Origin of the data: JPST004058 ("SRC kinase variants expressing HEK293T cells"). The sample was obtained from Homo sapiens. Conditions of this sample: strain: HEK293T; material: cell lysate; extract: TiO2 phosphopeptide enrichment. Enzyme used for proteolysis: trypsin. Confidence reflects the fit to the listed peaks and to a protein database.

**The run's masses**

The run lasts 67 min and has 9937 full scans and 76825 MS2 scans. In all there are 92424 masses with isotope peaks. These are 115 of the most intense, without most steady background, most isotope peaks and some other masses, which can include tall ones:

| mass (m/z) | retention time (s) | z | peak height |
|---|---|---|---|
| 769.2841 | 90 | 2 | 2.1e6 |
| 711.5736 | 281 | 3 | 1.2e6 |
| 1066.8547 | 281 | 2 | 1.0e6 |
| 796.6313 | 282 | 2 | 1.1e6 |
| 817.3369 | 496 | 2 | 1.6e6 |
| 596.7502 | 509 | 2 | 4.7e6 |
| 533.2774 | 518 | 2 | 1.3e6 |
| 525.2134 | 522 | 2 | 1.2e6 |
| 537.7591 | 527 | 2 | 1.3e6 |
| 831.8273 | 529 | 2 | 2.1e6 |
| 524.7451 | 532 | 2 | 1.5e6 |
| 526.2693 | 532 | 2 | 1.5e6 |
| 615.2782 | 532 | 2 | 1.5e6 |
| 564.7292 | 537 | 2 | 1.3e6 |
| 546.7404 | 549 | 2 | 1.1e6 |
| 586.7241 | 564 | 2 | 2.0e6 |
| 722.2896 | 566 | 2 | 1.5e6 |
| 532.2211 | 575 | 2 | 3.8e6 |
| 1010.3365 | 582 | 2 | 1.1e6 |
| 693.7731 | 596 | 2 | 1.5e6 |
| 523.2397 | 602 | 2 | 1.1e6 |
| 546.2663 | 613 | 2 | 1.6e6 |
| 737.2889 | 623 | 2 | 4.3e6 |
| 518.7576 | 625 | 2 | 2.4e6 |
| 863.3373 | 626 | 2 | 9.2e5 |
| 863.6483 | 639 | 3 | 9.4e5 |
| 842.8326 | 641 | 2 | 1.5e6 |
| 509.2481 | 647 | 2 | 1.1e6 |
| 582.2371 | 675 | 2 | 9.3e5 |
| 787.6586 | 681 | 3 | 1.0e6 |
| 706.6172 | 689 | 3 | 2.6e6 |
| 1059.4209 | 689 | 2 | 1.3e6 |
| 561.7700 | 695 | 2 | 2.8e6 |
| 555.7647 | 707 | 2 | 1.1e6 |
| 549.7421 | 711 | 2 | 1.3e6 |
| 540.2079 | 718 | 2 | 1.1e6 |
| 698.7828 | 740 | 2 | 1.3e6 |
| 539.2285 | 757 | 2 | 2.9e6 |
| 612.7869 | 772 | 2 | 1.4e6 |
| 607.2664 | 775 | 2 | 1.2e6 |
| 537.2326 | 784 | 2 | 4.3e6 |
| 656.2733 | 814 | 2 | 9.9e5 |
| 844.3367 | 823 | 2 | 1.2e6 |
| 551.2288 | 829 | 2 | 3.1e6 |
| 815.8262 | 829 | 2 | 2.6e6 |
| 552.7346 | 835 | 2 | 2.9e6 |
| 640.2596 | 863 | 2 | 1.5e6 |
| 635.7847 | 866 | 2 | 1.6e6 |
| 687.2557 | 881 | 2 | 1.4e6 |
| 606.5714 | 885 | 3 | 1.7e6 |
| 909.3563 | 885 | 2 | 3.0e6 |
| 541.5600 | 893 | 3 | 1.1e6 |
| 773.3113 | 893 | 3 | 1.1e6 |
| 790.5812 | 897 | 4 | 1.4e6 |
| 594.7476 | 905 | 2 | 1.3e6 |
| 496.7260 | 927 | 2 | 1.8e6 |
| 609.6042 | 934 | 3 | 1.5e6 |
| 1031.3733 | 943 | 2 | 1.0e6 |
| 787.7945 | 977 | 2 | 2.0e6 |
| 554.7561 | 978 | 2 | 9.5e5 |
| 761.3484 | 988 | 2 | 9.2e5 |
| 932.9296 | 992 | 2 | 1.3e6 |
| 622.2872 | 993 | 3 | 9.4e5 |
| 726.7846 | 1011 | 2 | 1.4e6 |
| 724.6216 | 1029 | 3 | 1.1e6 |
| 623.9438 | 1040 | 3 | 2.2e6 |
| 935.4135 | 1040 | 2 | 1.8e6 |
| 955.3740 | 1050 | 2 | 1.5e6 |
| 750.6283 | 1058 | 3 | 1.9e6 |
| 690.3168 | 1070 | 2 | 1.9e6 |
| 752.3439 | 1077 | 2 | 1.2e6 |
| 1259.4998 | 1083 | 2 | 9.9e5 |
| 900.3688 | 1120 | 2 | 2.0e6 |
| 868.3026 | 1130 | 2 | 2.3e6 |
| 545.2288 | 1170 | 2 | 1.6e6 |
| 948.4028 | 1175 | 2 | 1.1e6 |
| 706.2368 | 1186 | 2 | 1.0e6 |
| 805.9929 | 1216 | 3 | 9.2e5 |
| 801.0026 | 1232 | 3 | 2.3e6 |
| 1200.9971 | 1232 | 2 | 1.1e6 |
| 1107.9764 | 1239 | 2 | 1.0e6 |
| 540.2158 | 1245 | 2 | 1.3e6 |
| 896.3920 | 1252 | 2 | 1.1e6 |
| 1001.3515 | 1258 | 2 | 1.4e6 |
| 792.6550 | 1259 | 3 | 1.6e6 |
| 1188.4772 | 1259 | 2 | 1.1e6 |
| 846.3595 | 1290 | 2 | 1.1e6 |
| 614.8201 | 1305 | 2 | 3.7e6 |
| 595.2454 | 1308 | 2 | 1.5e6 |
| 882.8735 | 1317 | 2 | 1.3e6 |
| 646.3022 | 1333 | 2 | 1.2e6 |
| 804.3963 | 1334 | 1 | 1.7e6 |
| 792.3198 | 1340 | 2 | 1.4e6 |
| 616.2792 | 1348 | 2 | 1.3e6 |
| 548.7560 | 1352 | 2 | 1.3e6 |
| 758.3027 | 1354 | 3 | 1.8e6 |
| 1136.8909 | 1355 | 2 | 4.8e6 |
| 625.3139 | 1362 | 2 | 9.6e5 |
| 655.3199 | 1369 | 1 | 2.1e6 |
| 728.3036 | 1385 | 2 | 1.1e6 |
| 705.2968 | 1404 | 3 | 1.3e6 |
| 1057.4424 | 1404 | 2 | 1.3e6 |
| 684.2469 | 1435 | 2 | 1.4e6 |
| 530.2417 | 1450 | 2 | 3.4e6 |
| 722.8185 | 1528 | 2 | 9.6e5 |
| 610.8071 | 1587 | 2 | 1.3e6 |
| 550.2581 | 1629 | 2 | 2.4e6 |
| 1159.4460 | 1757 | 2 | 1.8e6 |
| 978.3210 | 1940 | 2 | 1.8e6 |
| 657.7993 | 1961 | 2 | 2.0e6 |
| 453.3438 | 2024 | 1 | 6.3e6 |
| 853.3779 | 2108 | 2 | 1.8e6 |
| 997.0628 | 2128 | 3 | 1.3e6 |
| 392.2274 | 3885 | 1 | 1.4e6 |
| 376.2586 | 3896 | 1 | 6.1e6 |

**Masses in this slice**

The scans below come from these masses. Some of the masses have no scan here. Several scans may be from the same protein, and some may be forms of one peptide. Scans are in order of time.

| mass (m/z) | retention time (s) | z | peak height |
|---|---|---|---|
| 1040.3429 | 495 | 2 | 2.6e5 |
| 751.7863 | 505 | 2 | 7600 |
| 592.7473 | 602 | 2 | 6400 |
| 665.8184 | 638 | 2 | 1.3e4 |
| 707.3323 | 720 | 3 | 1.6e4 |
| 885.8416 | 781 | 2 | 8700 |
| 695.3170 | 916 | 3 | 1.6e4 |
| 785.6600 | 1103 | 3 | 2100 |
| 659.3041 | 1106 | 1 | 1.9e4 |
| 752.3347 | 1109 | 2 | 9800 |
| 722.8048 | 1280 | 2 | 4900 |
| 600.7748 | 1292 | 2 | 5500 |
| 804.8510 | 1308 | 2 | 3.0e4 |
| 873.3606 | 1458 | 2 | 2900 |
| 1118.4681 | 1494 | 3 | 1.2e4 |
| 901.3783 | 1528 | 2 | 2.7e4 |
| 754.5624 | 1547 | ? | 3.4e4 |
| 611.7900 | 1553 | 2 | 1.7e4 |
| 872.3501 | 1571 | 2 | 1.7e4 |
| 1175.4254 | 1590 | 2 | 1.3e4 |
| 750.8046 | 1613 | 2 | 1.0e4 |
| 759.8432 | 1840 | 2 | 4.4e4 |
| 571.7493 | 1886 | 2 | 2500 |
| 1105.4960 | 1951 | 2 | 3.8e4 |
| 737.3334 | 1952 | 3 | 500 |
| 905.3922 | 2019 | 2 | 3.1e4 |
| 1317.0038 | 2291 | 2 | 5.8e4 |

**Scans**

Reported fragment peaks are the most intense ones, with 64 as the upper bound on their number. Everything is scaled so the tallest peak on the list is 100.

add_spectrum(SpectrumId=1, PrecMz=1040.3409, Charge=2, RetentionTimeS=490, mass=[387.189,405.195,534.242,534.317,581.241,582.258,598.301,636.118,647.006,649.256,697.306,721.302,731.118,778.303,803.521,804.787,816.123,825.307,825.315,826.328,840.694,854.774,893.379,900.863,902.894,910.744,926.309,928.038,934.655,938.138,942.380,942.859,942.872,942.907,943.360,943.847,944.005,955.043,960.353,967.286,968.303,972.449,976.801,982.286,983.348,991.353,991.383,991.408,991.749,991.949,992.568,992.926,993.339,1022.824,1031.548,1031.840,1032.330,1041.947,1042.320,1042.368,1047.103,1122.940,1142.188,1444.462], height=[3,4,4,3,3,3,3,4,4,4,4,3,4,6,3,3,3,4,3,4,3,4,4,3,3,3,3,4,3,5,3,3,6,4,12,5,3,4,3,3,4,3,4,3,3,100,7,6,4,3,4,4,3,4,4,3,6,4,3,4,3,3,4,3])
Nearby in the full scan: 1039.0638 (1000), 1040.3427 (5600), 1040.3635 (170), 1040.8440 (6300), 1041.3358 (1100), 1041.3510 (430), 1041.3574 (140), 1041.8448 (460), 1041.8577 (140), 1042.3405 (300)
Possible sequences:
1. KRS[Phospho]EDES[Phospho]ET[Phospho]EDEEEK (moderate, 80%)
Protein: DNA replication licensing factor MCM3 (MCM3, P25205), if the peptide is right
Marked peaks: y3 at 405.195 | y4 at 534.242 | y5 at 649.256 | y6 at 778.303 | b4 at 581.241 | b6 at 825.315 | b14++ at 967.286 | y3-H2O at 387.189 | b5-H3PO4 at 598.301 | p-H3PO4++ at 991.353 | p-NH3++ at 1031.840

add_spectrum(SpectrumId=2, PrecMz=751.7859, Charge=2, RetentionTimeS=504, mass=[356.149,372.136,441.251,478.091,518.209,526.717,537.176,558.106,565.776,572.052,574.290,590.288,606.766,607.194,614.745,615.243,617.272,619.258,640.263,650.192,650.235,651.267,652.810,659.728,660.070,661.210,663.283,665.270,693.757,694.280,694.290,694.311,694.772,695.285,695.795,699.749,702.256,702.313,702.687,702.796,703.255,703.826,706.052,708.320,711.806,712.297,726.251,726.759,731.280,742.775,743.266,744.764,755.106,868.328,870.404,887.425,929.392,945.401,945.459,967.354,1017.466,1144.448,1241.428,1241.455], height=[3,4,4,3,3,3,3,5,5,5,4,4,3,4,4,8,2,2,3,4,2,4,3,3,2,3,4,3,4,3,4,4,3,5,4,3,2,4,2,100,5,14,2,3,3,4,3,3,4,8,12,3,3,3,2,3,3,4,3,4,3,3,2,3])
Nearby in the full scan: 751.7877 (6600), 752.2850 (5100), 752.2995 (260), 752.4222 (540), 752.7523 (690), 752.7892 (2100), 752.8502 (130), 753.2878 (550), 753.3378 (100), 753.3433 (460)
Possible sequences:
1. NC[Carbamidomethyl]DQVGRDS[Phospho]EDK (strong, 90%)
Protein: Peregrin (BRPF1, P55201)
Marked peaks: y10++ at 614.745 | y11++ at 694.772 | b8 at 945.401 | b10 at 1241.428 | y7-H2O at 868.328 | y8-H3PO4 at 887.425 | p-H3PO4++ at 702.796 | p-H2O++ at 742.775 | p-NH3++ at 743.266

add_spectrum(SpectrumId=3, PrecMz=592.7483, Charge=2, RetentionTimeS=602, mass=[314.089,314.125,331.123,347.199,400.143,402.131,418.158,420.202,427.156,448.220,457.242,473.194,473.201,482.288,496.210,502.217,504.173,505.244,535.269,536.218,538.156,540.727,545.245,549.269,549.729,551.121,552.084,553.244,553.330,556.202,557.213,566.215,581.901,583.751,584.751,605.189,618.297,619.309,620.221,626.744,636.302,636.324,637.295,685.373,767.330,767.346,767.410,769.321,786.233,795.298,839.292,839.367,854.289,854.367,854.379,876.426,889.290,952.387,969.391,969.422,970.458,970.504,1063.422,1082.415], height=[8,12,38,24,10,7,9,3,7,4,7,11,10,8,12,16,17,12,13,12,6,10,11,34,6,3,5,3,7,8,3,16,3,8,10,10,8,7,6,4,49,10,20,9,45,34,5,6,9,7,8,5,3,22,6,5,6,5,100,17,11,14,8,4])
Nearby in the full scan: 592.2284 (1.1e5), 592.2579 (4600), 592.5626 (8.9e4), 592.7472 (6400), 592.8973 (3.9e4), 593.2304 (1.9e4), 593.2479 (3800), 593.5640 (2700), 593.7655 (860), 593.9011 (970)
Possible sequences:
1. SQDSMSSDTAR (very strong, 99%)
Protein: DNA replication licensing factor MCM3 (MCM3, P25205)
Marked peaks: y3 at 347.199 | y5 at 549.269 | y6 at 636.302 | y7 at 767.330 | y8 at 854.367 | y9 at 969.391 | b3 at 331.123 | b4 at 418.158 | y10-NH3++ at 540.727 | b4-H2O at 400.143 | p-H2O++ at 583.751

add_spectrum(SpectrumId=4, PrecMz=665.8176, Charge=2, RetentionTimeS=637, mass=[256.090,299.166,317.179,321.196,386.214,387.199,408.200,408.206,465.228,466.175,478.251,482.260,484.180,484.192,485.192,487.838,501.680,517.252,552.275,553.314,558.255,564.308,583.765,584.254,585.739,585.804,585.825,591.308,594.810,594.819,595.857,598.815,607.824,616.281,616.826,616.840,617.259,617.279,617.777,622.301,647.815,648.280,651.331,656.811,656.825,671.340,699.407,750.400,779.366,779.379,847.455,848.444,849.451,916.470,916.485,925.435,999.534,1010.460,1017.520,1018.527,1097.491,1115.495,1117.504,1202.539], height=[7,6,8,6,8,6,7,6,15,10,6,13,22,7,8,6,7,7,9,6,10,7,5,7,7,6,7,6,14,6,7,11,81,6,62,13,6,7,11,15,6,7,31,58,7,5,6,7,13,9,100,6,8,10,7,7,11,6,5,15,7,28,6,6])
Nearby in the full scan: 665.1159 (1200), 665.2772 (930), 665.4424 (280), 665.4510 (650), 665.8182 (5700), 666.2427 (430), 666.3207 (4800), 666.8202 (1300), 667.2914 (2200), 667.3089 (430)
Possible sequences:
1. SKTS[Phospho]PVVSGSSSK (very strong, 99%)
Protein: Centrosomal protein of 170 kDa (CEP170, Q5SW79)
Marked peaks: y4 at 408.206 | y5 at 465.228 | y7 at 651.331 | y8 at 750.400 | y9 at 847.455 | y11 at 1115.495 | y11++ at 558.255 | y12++ at 622.301 | b3 at 317.179 | b4 at 484.180 | b7 at 779.366 | b10 at 1010.460 | b11 at 1097.491 | y10-H3PO4 at 916.470 | y11-H3PO4 at 1017.520 | b3-H2O at 299.166 | b4-H2O at 466.175 | b12-H2O++ at 583.765 | b12-NH3++ at 584.254 | p-H3PO4++ at 616.826 | p-H2O++ at 656.811

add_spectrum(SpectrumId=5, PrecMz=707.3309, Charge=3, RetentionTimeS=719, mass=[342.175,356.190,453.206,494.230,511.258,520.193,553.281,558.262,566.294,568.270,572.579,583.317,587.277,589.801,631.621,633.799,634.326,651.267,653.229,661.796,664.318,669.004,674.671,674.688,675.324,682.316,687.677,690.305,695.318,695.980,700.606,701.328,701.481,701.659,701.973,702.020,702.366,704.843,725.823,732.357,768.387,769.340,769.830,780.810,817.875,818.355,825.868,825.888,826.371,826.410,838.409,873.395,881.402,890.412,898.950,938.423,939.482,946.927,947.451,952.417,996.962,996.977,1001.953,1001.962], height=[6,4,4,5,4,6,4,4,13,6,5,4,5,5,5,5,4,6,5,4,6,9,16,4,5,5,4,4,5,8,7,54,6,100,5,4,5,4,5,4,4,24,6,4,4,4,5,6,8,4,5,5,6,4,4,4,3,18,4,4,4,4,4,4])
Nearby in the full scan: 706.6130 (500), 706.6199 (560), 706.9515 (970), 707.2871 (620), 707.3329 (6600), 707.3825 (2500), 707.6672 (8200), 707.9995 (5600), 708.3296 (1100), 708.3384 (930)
Possible sequences:
1. QVNQISGAHNTSDKQT[Phospho]PSK (very weak, 30%)
2. QVNQISGAHNTSDKQTPS[Phospho]K (very weak, 25%)
3. QVNQISGAHNTS[Phospho]DKQTPSK (very weak, 15%)
Protein: Denticleless protein homolog (DTL, Q9NZJ0), if the peptide is right
Marked peaks (best match): y11++ at 661.796 | y13++ at 725.823 | y14++ at 769.340 | y15++ at 825.868 | y17++ at 946.927 | y17+++ at 631.621 | b3 at 342.175 | b5 at 583.317 | y8-H2O at 952.417 | y16-NH3++ at 881.402 | y17-NH3++ at 938.423 | b4-NH3 at 453.206 | b5-NH3 at 566.294 | b14-NH3++ at 732.357 | p-H3PO4+++ at 674.671 | p-H2O+++ at 701.328 | p-NH3+++ at 701.659 | int(NQI) at 356.190 | y15++ isotope at 826.371

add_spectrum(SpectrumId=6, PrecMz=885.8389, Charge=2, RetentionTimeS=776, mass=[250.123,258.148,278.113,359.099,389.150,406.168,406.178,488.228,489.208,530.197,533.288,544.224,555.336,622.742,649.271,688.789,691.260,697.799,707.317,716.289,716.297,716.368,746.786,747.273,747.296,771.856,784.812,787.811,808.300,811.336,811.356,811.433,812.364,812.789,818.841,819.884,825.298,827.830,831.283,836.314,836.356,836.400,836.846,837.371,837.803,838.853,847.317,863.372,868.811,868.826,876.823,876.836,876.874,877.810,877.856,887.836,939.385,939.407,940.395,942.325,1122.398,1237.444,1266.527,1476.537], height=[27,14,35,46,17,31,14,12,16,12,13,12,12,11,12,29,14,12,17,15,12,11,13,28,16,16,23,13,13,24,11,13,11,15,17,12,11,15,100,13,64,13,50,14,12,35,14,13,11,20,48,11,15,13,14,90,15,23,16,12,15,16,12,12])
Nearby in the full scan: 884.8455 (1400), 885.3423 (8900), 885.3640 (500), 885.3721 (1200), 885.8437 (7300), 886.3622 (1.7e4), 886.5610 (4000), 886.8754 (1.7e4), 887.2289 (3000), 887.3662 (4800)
Possible sequences: unassigned

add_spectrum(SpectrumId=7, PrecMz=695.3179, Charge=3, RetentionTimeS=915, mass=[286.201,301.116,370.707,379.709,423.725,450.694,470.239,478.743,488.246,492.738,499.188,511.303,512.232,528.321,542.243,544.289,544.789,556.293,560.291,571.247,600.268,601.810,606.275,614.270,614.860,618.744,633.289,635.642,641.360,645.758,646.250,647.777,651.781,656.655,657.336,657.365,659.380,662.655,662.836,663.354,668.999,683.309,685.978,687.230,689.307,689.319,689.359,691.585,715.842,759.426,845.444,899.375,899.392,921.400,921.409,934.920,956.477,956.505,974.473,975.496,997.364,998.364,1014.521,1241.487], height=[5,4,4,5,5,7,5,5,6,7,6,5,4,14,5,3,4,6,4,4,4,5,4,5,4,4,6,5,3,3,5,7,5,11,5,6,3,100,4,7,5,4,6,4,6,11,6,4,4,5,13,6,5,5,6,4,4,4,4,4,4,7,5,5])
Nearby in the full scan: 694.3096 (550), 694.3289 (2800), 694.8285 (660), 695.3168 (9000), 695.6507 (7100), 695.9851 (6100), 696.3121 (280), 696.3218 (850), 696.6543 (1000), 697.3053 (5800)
Possible sequences:
1. VTSLDLSGNSLY[Phospho]S[Phospho]GLLER (weak, 60%)
Protein: Transforming growth factor beta activator LRRC32 (LRRC32, Q14392), if the peptide is right
Marked peaks: y7 at 997.364 | y7++ at 499.188 | b10 at 974.473 | y7-H3PO4 at 899.392 | b10-H2O at 956.477 | p-H3PO4+++ at 662.655 | p-H2O+++ at 689.307

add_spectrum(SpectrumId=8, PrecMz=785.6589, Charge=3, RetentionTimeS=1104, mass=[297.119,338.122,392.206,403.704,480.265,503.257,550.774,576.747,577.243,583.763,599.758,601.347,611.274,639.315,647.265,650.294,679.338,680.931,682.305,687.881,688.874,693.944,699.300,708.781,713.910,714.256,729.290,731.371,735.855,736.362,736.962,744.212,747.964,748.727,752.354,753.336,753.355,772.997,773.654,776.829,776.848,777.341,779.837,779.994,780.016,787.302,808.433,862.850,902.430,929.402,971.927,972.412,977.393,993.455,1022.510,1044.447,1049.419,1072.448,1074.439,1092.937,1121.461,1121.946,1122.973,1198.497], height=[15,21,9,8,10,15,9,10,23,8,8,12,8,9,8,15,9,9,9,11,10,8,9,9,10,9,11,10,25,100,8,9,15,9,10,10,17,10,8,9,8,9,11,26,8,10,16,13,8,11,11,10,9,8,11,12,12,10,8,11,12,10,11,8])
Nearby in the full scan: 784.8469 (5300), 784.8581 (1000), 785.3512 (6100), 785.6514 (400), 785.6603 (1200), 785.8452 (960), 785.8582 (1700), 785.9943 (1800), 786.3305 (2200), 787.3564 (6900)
Possible sequences:
1. LGSGSSAAS[Phospho]EEEEEEEEPPRR (moderate, 75%)
2. LGSGSS[Phospho]AASEEEEEEEEPPRR (very weak, 15%)
Protein: Kinesin-like protein KIF7 (KIF7, Q2M1P5)
Marked peaks (best match): y6++ at 392.206 | y10++ at 650.294 | y13++ at 862.850 | y16++ at 977.393 | y18++ at 1049.419 | y19++ at 1092.937 | y20++ at 1121.461 | y20+++ at 747.964 | y17-H3PO4++ at 971.927 | y20-H3PO4++ at 1072.448 | p-NH3+++ at 779.994

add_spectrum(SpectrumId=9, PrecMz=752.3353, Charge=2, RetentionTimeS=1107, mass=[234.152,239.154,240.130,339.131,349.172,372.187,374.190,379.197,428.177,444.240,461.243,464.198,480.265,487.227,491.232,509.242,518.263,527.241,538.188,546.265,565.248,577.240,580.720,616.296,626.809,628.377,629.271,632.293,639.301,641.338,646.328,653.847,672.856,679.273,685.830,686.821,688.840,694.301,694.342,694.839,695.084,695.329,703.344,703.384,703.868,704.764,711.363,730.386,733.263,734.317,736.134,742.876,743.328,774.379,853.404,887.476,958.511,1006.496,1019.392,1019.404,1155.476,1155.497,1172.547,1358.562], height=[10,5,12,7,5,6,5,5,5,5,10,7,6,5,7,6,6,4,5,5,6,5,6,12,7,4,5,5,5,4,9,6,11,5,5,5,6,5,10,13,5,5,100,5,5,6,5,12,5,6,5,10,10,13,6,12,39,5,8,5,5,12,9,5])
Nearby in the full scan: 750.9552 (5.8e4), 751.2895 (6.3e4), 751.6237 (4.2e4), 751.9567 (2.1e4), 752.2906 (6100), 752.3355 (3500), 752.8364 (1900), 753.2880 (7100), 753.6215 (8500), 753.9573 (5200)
Possible sequences:
1. KQDLS[Phospho]SSLTDDSK (weak, 40%)
2. KQDLSSS[Phospho]LTDDSK (very weak, 30%)
3. KQDLSS[Phospho]SLTDDSK (very weak, 30%)
Protein: Dual E2 ubiquitin-conjugating enzyme/E3 ubiquitin-protein ligase BIRC6 (BIRC6, Q9NR09)
Marked peaks (best match): y3 at 349.172 | y4 at 464.198 | y5 at 565.248 | y9 at 1019.392 | b3 at 372.187 | b10 at 1155.497 | b12++ at 679.273 | y12-H3PO4++ at 639.301 | b11-H3PO4 at 1172.547 | p-H3PO4++ at 703.344 | p-H2O++ at 743.328

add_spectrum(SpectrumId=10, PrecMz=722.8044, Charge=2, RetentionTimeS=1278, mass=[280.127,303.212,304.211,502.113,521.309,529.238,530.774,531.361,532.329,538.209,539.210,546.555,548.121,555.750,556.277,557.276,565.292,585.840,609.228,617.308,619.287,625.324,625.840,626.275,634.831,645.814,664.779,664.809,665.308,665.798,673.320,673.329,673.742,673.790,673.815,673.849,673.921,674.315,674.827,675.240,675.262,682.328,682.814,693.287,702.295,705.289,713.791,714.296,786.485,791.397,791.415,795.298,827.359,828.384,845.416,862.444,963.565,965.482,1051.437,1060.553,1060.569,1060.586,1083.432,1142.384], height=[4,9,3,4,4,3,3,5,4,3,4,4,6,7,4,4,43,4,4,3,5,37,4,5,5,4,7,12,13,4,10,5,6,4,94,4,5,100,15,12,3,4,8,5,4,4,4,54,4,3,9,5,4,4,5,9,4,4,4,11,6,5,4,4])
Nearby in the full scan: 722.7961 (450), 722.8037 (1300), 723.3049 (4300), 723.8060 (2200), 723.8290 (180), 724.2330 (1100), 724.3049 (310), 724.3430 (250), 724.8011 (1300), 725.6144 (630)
Possible sequences:
1. C[Carbamidomethyl]GS[Phospho]PTAMEIDKR (strong, 90%)
Protein: Inositol-trisphosphate 3-kinase B (ITPKB, P27987)
Marked peaks: y2 at 303.212 | y6 at 791.415 | y7 at 862.444 | y9 at 1060.553 | y9++ at 530.774 | b10 at 1142.384 | y7-NH3 at 845.416 | y10-H3PO4++ at 565.292 | p-H3PO4++ at 673.815 | p-H2O++ at 713.791 | p-NH3++ at 714.296 | p-H3PO4++ isotope at 674.315

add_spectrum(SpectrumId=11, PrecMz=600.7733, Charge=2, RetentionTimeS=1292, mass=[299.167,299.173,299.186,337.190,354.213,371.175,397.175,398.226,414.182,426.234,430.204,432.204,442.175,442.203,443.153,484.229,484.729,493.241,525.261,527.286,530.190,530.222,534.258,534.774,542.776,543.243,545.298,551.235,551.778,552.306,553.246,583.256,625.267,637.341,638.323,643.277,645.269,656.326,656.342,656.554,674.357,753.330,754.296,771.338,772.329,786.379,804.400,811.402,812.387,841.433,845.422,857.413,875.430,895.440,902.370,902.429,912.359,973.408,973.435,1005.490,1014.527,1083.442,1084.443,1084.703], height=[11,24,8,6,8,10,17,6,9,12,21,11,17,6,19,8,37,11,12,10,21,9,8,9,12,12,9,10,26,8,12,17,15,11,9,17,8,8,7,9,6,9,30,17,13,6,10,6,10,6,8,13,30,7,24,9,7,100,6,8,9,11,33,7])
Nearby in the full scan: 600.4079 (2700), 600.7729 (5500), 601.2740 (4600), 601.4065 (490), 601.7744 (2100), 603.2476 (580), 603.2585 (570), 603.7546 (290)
Possible sequences:
1. VQAMQISS[Phospho]EK (moderate, 70%)
2. VQAMQIS[Phospho]SEK (very weak, 30%)
Protein: Protein CDV3 homolog (CDV3, Q9UKY7)
Marked peaks (best match): y3 at 443.153 | y4 at 530.190 | y5 at 643.277 | y6 at 771.338 | y7 at 902.370 | y8 at 973.408 | y9++ at 551.235 | b3 at 299.173 | b4 at 430.204 | y4-H3PO4 at 432.204 | y5-H3PO4 at 545.298 | y5-H2O at 625.267 | y6-H2O at 753.330 | y6-NH3 at 754.296 | y7-H3PO4 at 804.400 | y8-H3PO4 at 875.430 | y9-H2O at 1083.442 | y9-NH3 at 1084.443 | p-H3PO4++ at 551.778

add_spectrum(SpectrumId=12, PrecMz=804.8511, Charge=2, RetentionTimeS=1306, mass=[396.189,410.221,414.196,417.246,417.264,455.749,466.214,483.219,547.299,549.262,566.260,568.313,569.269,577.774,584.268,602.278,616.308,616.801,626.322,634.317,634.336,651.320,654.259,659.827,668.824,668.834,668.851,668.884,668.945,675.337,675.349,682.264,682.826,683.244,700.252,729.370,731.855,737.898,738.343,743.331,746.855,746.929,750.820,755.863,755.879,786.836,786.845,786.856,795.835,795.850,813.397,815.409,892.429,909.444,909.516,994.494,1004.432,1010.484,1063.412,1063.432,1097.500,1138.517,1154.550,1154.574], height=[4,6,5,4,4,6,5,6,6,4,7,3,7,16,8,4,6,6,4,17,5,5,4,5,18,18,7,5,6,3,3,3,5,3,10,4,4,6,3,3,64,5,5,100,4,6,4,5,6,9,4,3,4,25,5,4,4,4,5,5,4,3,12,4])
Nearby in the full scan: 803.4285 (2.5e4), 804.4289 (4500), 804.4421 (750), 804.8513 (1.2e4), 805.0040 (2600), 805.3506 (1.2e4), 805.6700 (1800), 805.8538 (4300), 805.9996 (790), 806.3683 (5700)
Possible sequences:
1. SSS[Phospho]LGSTPHEELER (moderate, 80%)
2. S[Phospho]SSLGSTPHEELER (very weak, 10%)
3. SS[Phospho]SLGSTPHEELER (very weak, 5%)
Protein: Eukaryotic translation initiation factor 4E transporter (EIF4ENIF1, Q9NRA8)
Marked peaks (best match): y3 at 417.246 | y5 at 675.337 | y7 at 909.444 | y8 at 1010.484 | y9 at 1097.500 | y9++ at 549.262 | y10 at 1154.550 | y10++ at 577.774 | y11++ at 634.317 | b7 at 700.252 | b10 at 1063.412 | y7-NH3 at 892.429 | y10-NH3++ at 569.269 | y12-H3PO4++ at 668.824 | b5-H3PO4 at 414.196 | b7-H3PO4 at 602.278 | b10-H3PO4++ at 483.219 | p-H3PO4++ at 755.863 | p-H2O++ at 795.850

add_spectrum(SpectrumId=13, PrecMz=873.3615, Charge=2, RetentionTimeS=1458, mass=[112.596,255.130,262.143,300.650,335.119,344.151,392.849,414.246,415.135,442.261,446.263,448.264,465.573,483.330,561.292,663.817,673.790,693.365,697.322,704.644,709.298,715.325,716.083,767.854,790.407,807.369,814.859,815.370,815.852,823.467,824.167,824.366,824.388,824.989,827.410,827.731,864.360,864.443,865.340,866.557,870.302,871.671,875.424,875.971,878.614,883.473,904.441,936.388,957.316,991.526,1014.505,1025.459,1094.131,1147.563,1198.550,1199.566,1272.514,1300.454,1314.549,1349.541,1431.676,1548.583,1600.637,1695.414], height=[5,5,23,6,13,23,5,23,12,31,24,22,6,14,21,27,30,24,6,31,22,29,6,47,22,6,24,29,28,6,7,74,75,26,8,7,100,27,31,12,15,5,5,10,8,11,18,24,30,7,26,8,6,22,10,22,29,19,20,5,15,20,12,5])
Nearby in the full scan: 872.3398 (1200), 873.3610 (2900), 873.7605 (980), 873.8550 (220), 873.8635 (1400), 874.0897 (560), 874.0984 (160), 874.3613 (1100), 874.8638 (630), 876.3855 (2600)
Possible sequences:
1. DTSQS[Phospho]DKDLDDALDK (strong, 90%)
Protein: Isoform 5 of Calpastatin (CAST, P20810-5) (or a close relative)
Marked peaks: y2 at 262.143 | y4 at 446.263 | y5 at 561.292 | y8 at 904.441 | y10 at 1147.563 | y11 at 1314.549 | y14++ at 815.852 | b8 at 957.316 | b11 at 1300.454 | y9-H2O at 1014.505 | y13-H3PO4 at 1431.676 | p-H3PO4++ at 824.366 | p-H2O++ at 864.360

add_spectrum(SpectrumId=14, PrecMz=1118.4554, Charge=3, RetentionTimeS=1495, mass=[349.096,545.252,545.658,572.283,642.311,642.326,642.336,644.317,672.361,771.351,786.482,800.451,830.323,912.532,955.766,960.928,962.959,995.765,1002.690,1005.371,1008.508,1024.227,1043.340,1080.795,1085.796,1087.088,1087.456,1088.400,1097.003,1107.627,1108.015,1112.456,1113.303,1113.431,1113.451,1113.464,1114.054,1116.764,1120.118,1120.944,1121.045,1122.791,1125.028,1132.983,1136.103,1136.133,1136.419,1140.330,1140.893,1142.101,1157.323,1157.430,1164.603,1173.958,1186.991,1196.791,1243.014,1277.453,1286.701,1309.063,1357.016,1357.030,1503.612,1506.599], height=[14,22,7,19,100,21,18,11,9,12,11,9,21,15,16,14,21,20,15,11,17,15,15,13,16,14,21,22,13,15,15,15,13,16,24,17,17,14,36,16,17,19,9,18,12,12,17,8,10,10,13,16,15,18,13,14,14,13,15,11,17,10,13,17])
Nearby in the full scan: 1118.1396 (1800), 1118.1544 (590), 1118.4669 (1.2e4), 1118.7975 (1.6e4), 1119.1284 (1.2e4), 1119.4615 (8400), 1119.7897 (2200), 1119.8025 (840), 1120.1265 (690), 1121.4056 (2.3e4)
Possible sequences:
1. ITETGAVKPTGEC[Carbamidomethyl]SGEQS[Phospho]PDTNY[Phospho]EPPGEDK (very weak, 25%)
2. ITETGAVKPTGEC[Carbamidomethyl]SGEQS[Phospho]PDT[Phospho]NYEPPGEDK (very weak, 10%)
3. ITETGAVKPTGEC[Carbamidomethyl]S[Phospho]GEQS[Phospho]PDTNYEPPGEDK (very weak, 10%)
4. ITETGAVKPTGEC[Carbamidomethyl]SGEQSPDT[Phospho]NY[Phospho]EPPGEDK (very weak, 5%)
Protein: Centromere protein F (CENPF, P49454), if the peptide is right
Marked peaks (best match): y5 at 545.252 | y6 at 642.311 | y7 at 771.351 | y17++ at 1005.371 | y22++ at 1277.453 | b7 at 672.361 | b8 at 800.451 | b21++ at 1113.464 | y19-H2O++ at 1140.893 | b23-H3PO4++ at 1243.014 | p-H3PO4+++ at 1085.796 | p-H2O+++ at 1112.456

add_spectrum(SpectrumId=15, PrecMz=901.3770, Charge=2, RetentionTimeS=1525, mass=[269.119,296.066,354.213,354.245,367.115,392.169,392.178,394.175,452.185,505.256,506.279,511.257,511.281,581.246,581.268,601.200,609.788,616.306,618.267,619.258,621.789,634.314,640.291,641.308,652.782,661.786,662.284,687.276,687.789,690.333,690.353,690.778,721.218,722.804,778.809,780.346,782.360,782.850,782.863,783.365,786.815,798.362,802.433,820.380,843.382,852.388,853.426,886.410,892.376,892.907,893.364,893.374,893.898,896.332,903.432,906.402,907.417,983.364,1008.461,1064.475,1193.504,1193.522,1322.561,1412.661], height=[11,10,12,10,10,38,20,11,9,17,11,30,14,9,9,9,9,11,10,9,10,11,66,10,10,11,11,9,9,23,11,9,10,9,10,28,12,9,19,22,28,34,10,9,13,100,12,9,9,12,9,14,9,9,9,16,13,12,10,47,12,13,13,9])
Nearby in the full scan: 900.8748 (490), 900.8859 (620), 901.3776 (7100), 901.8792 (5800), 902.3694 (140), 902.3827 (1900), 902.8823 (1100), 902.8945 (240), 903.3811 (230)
Possible sequences:
1. S[Phospho]AGALEEGTSEGQLC[Carbamidomethyl]GR (very strong, 99%)
Protein: Armadillo repeat-containing protein 10 (ARMC10, Q8N2F6)
Marked peaks: y3 at 392.169 | y4 at 505.256 | y6 at 690.333 | y8 at 906.402 | y10 at 1064.475 | y11 at 1193.522 | y12 at 1322.561 | y12++ at 661.786 | y15++ at 782.360 | b3 at 296.066 | b9 at 896.332 | b10 at 983.364 | y12-H2O++ at 652.782 | b6-H3PO4 at 511.257 | b7-H3PO4 at 640.291 | b9-H3PO4 at 798.362 | p-H3PO4++ at 852.388 | p-H2O++ at 892.376 | y12++ isotope at 662.284 | y15++ isotope at 782.863 | y15++ 2nd isotope at 783.365

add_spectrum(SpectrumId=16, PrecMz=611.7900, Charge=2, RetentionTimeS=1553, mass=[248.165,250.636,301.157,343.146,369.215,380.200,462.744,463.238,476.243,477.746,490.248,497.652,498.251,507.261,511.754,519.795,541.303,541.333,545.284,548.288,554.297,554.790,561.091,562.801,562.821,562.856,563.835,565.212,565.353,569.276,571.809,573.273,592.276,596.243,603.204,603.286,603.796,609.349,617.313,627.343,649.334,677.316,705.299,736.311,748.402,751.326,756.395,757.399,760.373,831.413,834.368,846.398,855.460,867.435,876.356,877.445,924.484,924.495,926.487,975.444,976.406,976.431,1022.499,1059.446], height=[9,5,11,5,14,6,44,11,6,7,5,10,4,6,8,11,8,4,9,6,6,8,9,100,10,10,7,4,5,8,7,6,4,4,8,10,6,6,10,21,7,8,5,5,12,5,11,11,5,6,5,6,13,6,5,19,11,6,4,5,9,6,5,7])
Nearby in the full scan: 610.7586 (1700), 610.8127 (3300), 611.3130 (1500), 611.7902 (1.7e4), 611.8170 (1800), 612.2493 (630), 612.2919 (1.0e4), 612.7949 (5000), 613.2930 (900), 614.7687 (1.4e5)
Possible sequences:
1. SLS[Phospho]VEHLETK (strong, 90%)
2. S[Phospho]LSVEHLETK (very weak, 10%)
Protein: Tyrosine-protein phosphatase non-receptor type 3 (PTPN3, P26045)
Marked peaks (best match): y2 at 248.165 | y5 at 627.343 | y6 at 756.395 | y7 at 855.460 | b5 at 596.243 | b7 at 846.398 | b8 at 975.444 | y5-H2O at 609.349 | y8-H3PO4 at 924.484 | y8-H3PO4++ at 462.744 | b4-H3PO4 at 369.215 | b5-H3PO4 at 498.251 | b7-H3PO4 at 748.402 | b8-H3PO4 at 877.445 | p-H3PO4++ at 562.801 | p-NH3++ at 603.286

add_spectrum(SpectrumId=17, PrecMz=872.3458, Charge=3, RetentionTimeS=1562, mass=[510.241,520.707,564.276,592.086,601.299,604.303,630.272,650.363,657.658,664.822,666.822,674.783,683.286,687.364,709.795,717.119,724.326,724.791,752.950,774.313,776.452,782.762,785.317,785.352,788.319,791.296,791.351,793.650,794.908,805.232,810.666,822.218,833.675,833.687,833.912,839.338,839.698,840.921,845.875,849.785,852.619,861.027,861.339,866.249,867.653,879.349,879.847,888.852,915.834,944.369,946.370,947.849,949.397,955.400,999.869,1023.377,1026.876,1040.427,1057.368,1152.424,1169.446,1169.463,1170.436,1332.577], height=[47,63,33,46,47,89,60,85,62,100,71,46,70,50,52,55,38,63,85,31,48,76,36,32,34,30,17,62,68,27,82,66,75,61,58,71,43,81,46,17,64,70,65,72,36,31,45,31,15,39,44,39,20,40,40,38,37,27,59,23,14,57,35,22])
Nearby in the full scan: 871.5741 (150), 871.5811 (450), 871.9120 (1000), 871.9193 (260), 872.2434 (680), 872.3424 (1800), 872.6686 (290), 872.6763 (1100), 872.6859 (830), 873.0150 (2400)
Possible sequences:
1. KLDFNS[Phospho]PGGSS[Phospho]PVENSDC[Carbamidomethyl]STNSR (weak, 60%)
2. KLDFNS[Phospho]PGGS[Phospho]SPVENSDC[Carbamidomethyl]STNSR (very weak, 20%)
3. KLDFNSPGGS[Phospho]S[Phospho]PVENSDC[Carbamidomethyl]STNSR (very weak, 5%)
Protein: Little elongation complex subunit 1 (ICE1, Q9Y2F5)
Marked peaks (best match): y5 at 564.276 | y7 at 839.338 | y9++ at 520.707 | y10 at 1169.446 | y12++ at 683.286 | y17++ at 915.834 | b6 at 785.317 | b14++ at 788.319 | b16++ at 888.852 | b17++ at 946.370 | y9-NH3 at 1023.377 | y10-NH3 at 1152.424 | y12-NH3++ at 674.783 | b5-NH3 at 601.299 | b16-H2O++ at 879.847 | p-H3PO4+++ at 839.698

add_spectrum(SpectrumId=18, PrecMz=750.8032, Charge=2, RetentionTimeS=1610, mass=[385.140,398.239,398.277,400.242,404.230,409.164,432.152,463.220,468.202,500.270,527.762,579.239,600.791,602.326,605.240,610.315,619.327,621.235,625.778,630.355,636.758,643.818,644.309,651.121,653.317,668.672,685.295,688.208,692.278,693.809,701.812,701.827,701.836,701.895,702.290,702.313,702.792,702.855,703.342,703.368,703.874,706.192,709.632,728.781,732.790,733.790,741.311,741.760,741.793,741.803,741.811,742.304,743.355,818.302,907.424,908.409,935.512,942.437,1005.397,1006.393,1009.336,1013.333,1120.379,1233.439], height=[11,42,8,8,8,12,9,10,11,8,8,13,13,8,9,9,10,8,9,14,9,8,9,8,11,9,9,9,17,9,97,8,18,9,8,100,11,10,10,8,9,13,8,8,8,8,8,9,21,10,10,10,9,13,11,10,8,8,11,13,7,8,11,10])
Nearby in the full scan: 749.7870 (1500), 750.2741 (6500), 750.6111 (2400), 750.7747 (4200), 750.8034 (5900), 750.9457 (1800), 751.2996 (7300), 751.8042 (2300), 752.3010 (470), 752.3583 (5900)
Possible sequences:
1. HC[Carbamidomethyl]GLS[Phospho]LSST[Phospho]PPGK (very weak, 20%)
2. HC[Carbamidomethyl]GLS[Phospho]LS[Phospho]STPPGK (very weak, 15%)
3. HC[Carbamidomethyl]GLS[Phospho]LSS[Phospho]TPPGK (very weak, 10%)
4. HC[Carbamidomethyl]GLSLS[Phospho]ST[Phospho]PPGK (very weak, 10%)
Protein: Centromere protein U (CENPU, Q71F23), if the peptide is right
Marked peaks (best match): y4 at 398.239 | b4 at 468.202 | b7-H2O++ at 409.164 | b9-H3PO4 at 1005.397 | p-H3PO4++ at 701.812 | p-H2O++ at 741.793 | b9-H3PO4 isotope at 1006.393

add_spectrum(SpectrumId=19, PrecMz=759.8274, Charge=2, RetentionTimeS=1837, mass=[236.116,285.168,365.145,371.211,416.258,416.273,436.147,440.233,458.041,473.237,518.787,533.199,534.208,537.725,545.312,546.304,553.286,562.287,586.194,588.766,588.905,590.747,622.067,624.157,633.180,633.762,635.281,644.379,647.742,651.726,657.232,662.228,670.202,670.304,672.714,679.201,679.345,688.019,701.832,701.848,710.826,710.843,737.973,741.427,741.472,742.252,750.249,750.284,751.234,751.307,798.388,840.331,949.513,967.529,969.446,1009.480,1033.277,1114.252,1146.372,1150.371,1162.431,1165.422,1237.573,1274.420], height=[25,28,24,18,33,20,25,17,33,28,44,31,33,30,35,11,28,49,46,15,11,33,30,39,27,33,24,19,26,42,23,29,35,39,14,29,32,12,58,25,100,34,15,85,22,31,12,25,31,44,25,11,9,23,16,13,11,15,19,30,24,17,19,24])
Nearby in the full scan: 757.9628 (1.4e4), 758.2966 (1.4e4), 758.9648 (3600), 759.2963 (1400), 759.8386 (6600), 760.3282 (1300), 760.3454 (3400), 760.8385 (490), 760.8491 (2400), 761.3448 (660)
Possible sequences:
1. [Gln->pyro-Glu]-QEGSS[Phospho]PEPVEGLAR (strong, 85%)
Protein: Bcl-2-binding component 3, isoforms 1/2 (BBC3, Q9BXH1)
Marked peaks: y4 at 416.258 | y5 at 545.312 | y6 at 644.379 | y7 at 741.427 | y7++ at 371.211 | y9 at 967.529 | y9-H2O at 949.513 | y10-H3PO4++ at 518.787 | y11-H3PO4++ at 562.287 | p-H3PO4++ at 710.843 | p-NH3++ at 751.307

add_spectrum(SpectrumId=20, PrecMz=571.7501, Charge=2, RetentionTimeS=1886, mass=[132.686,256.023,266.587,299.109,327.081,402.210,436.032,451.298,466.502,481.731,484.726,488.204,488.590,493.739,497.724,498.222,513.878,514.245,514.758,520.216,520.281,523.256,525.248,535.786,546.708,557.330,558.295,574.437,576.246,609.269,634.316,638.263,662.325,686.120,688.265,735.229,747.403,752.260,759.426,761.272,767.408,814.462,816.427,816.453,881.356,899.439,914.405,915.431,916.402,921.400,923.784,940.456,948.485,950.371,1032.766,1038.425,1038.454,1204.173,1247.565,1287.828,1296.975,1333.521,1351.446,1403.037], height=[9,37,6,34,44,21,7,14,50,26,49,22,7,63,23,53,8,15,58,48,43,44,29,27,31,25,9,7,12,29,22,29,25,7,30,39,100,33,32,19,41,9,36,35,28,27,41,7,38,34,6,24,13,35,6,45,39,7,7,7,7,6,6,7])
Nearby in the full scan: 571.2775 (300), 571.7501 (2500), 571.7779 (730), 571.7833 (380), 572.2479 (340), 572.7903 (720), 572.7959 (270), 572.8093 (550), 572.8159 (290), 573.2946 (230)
Possible sequences:
1. NNS[Phospho]LNELMK (very strong, 99%)
Protein: Protein strawberry notch homolog 1 (SBNO1, A3KN83)
Marked peaks: y4 at 520.281 | y5 at 634.316 | y6 at 747.403 | y7 at 914.405 | b6 at 752.260 | y7-H3PO4 at 816.427 | b5-H3PO4 at 525.248 | b6-NH3 at 735.229

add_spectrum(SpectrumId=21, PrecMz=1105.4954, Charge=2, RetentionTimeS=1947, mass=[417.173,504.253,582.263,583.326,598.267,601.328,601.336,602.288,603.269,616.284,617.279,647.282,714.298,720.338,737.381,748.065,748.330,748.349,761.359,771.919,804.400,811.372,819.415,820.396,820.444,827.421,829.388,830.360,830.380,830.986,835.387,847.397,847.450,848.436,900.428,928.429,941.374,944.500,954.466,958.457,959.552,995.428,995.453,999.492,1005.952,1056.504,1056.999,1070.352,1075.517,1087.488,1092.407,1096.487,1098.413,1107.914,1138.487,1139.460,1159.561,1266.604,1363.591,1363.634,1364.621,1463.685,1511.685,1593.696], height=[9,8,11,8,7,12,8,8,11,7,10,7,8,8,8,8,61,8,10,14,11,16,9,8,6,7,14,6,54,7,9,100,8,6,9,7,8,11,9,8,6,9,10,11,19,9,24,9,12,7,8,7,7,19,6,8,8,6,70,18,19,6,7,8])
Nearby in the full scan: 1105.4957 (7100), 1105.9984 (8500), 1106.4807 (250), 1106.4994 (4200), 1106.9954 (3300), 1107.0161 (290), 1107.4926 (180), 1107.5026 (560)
Possible sequences:
1. NSSQSLMVPQSGS[Phospho]PEPESIR (strong, 85%)
Protein: Multiple PDZ domain protein (MPDZ, O75970)
Marked peaks: y5 at 601.328 | y7 at 827.421 | y10 at 1138.487 | y12 at 1363.591 | y14 at 1593.696 | b4 at 417.173 | b6 at 617.279 | b7 at 748.330 | b8 at 847.397 | y5-H2O at 583.326 | y16-H3PO4++ at 848.436 | y19-H3PO4++ at 999.492 | b8-H2O at 829.388 | b8-NH3 at 830.380 | b15-H3PO4 at 1511.685 | a7 at 720.338 | p-H3PO4++ at 1056.504 | p-H2O++ at 1096.487

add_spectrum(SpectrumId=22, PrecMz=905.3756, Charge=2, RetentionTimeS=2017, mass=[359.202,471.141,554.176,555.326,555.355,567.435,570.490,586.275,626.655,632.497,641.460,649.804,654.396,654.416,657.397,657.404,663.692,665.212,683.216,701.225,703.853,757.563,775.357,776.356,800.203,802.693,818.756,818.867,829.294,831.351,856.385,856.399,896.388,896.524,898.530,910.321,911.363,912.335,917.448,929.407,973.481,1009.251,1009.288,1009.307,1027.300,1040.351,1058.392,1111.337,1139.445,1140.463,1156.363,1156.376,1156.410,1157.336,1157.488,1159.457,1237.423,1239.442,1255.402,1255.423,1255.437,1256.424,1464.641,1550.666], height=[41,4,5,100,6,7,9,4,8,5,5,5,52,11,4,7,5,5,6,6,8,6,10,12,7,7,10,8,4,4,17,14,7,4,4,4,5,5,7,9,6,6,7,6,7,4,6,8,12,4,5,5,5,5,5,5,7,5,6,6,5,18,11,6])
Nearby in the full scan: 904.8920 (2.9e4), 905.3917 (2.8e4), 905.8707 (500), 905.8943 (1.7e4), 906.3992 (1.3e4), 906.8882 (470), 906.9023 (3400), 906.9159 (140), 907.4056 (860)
Possible sequences:
1. ES[Phospho]EEDEDLEVPVPSR (moderate, 80%)
Protein: cAMP-dependent protein kinase type II-alpha regulatory subunit (PRKAR2A, P13861), if the peptide is right
Marked peaks: y3 at 359.202 | y5 at 555.326 | y6 at 654.396 | y8 at 896.524 | b8 at 1027.300 | b9 at 1156.363 | b10 at 1255.423 | b6-H3PO4 at 701.225 | b8-H2O at 1009.307 | b9-H3PO4 at 1058.392 | b10-H2O at 1237.423 | p-H3PO4++ at 856.385

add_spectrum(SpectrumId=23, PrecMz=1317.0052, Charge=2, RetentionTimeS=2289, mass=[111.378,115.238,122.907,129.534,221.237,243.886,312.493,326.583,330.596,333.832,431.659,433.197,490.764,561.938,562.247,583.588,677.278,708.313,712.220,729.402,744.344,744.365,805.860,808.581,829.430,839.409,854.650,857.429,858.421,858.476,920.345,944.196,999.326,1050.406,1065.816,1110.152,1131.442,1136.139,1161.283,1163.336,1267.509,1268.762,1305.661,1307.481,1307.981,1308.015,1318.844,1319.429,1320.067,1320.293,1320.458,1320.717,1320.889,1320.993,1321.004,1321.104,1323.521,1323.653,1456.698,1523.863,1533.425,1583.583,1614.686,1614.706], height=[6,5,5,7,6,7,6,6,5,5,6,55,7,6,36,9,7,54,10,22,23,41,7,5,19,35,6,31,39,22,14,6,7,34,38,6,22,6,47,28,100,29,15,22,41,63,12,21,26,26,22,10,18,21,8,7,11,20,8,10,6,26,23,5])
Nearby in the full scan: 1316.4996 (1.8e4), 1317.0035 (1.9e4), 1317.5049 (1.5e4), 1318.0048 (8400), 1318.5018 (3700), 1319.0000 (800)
Possible sequences: no confident match

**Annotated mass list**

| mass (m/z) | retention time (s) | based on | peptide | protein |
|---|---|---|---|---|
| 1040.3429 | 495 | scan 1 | KRS[Phospho]EDES[Phospho]ET[Phospho]EDEEEK (uncertain) | MCM3, if the peptide is right |
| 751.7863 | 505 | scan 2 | NC[Carbamidomethyl]DQVGRDS[Phospho]EDK | BRPF1 |
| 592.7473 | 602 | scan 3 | SQDSMSSDTAR | MCM3 |
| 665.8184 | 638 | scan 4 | SKTS[Phospho]PVVSGSSSK | CEP170 |
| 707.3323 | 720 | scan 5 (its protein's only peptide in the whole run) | QVNQISGAHNTSDKQT[Phospho]PSK (only a guess) | DTL, if the peptide is right (rests on one peptide) |
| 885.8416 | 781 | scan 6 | unknown | - |
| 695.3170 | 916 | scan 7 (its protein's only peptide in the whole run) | VTSLDLSGNSLY[Phospho]S[Phospho]GLLER (uncertain) | LRRC32, if the peptide is right (rests on one peptide) |
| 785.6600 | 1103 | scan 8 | LGSGSSAAS[Phospho]EEEEEEEEPPRR (site uncertain) | KIF7 |
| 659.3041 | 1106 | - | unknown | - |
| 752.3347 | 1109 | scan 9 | KQDLS[Phospho]SSLTDDSK (site uncertain) | BIRC6 |
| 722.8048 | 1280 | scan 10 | C[Carbamidomethyl]GS[Phospho]PTAMEIDKR | ITPKB |
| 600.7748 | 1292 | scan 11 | VQAMQISS[Phospho]EK (site uncertain) | CDV3 |
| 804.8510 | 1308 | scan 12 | SSS[Phospho]LGSTPHEELER (site uncertain) | EIF4ENIF1 |
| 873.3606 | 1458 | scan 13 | DTSQS[Phospho]DKDLDDALDK | CAST (or a close relative) |
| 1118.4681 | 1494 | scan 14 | ITETGAVKPTGEC[Carbamidomethyl]SGEQS[Phospho]PDTNY[Phospho]EPPGEDK (only a guess) | CENPF, if the peptide is right |
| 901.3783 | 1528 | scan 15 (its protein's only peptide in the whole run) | S[Phospho]AGALEEGTSEGQLC[Carbamidomethyl]GR | ARMC10 (rests on one peptide) |
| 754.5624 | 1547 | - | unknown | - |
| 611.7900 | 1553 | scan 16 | SLS[Phospho]VEHLETK (site uncertain) | PTPN3 |
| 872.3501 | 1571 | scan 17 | KLDFNS[Phospho]PGGSS[Phospho]PVENSDC[Carbamidomethyl]STNSR (site uncertain) | ICE1 |
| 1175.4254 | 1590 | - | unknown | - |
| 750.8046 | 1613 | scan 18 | HC[Carbamidomethyl]GLS[Phospho]LSST[Phospho]PPGK (only a guess) | CENPU, if the peptide is right |
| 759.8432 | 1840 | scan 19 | [Gln->pyro-Glu]-QEGSS[Phospho]PEPVEGLAR | BBC3 |
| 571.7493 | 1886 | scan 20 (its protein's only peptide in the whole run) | NNS[Phospho]LNELMK | SBNO1 (rests on one peptide) |
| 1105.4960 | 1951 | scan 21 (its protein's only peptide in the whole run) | NSSQSLMVPQSGS[Phospho]PEPESIR | MPDZ (rests on one peptide) |
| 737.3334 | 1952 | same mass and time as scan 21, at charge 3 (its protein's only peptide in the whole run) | NSSQSLMVPQSGS[Phospho]PEPESIR | MPDZ (rests on one peptide) |
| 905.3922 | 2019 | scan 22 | ES[Phospho]EEDEDLEVPVPSR (uncertain) | PRKAR2A, if the peptide is right |
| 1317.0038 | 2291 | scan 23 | unknown | - |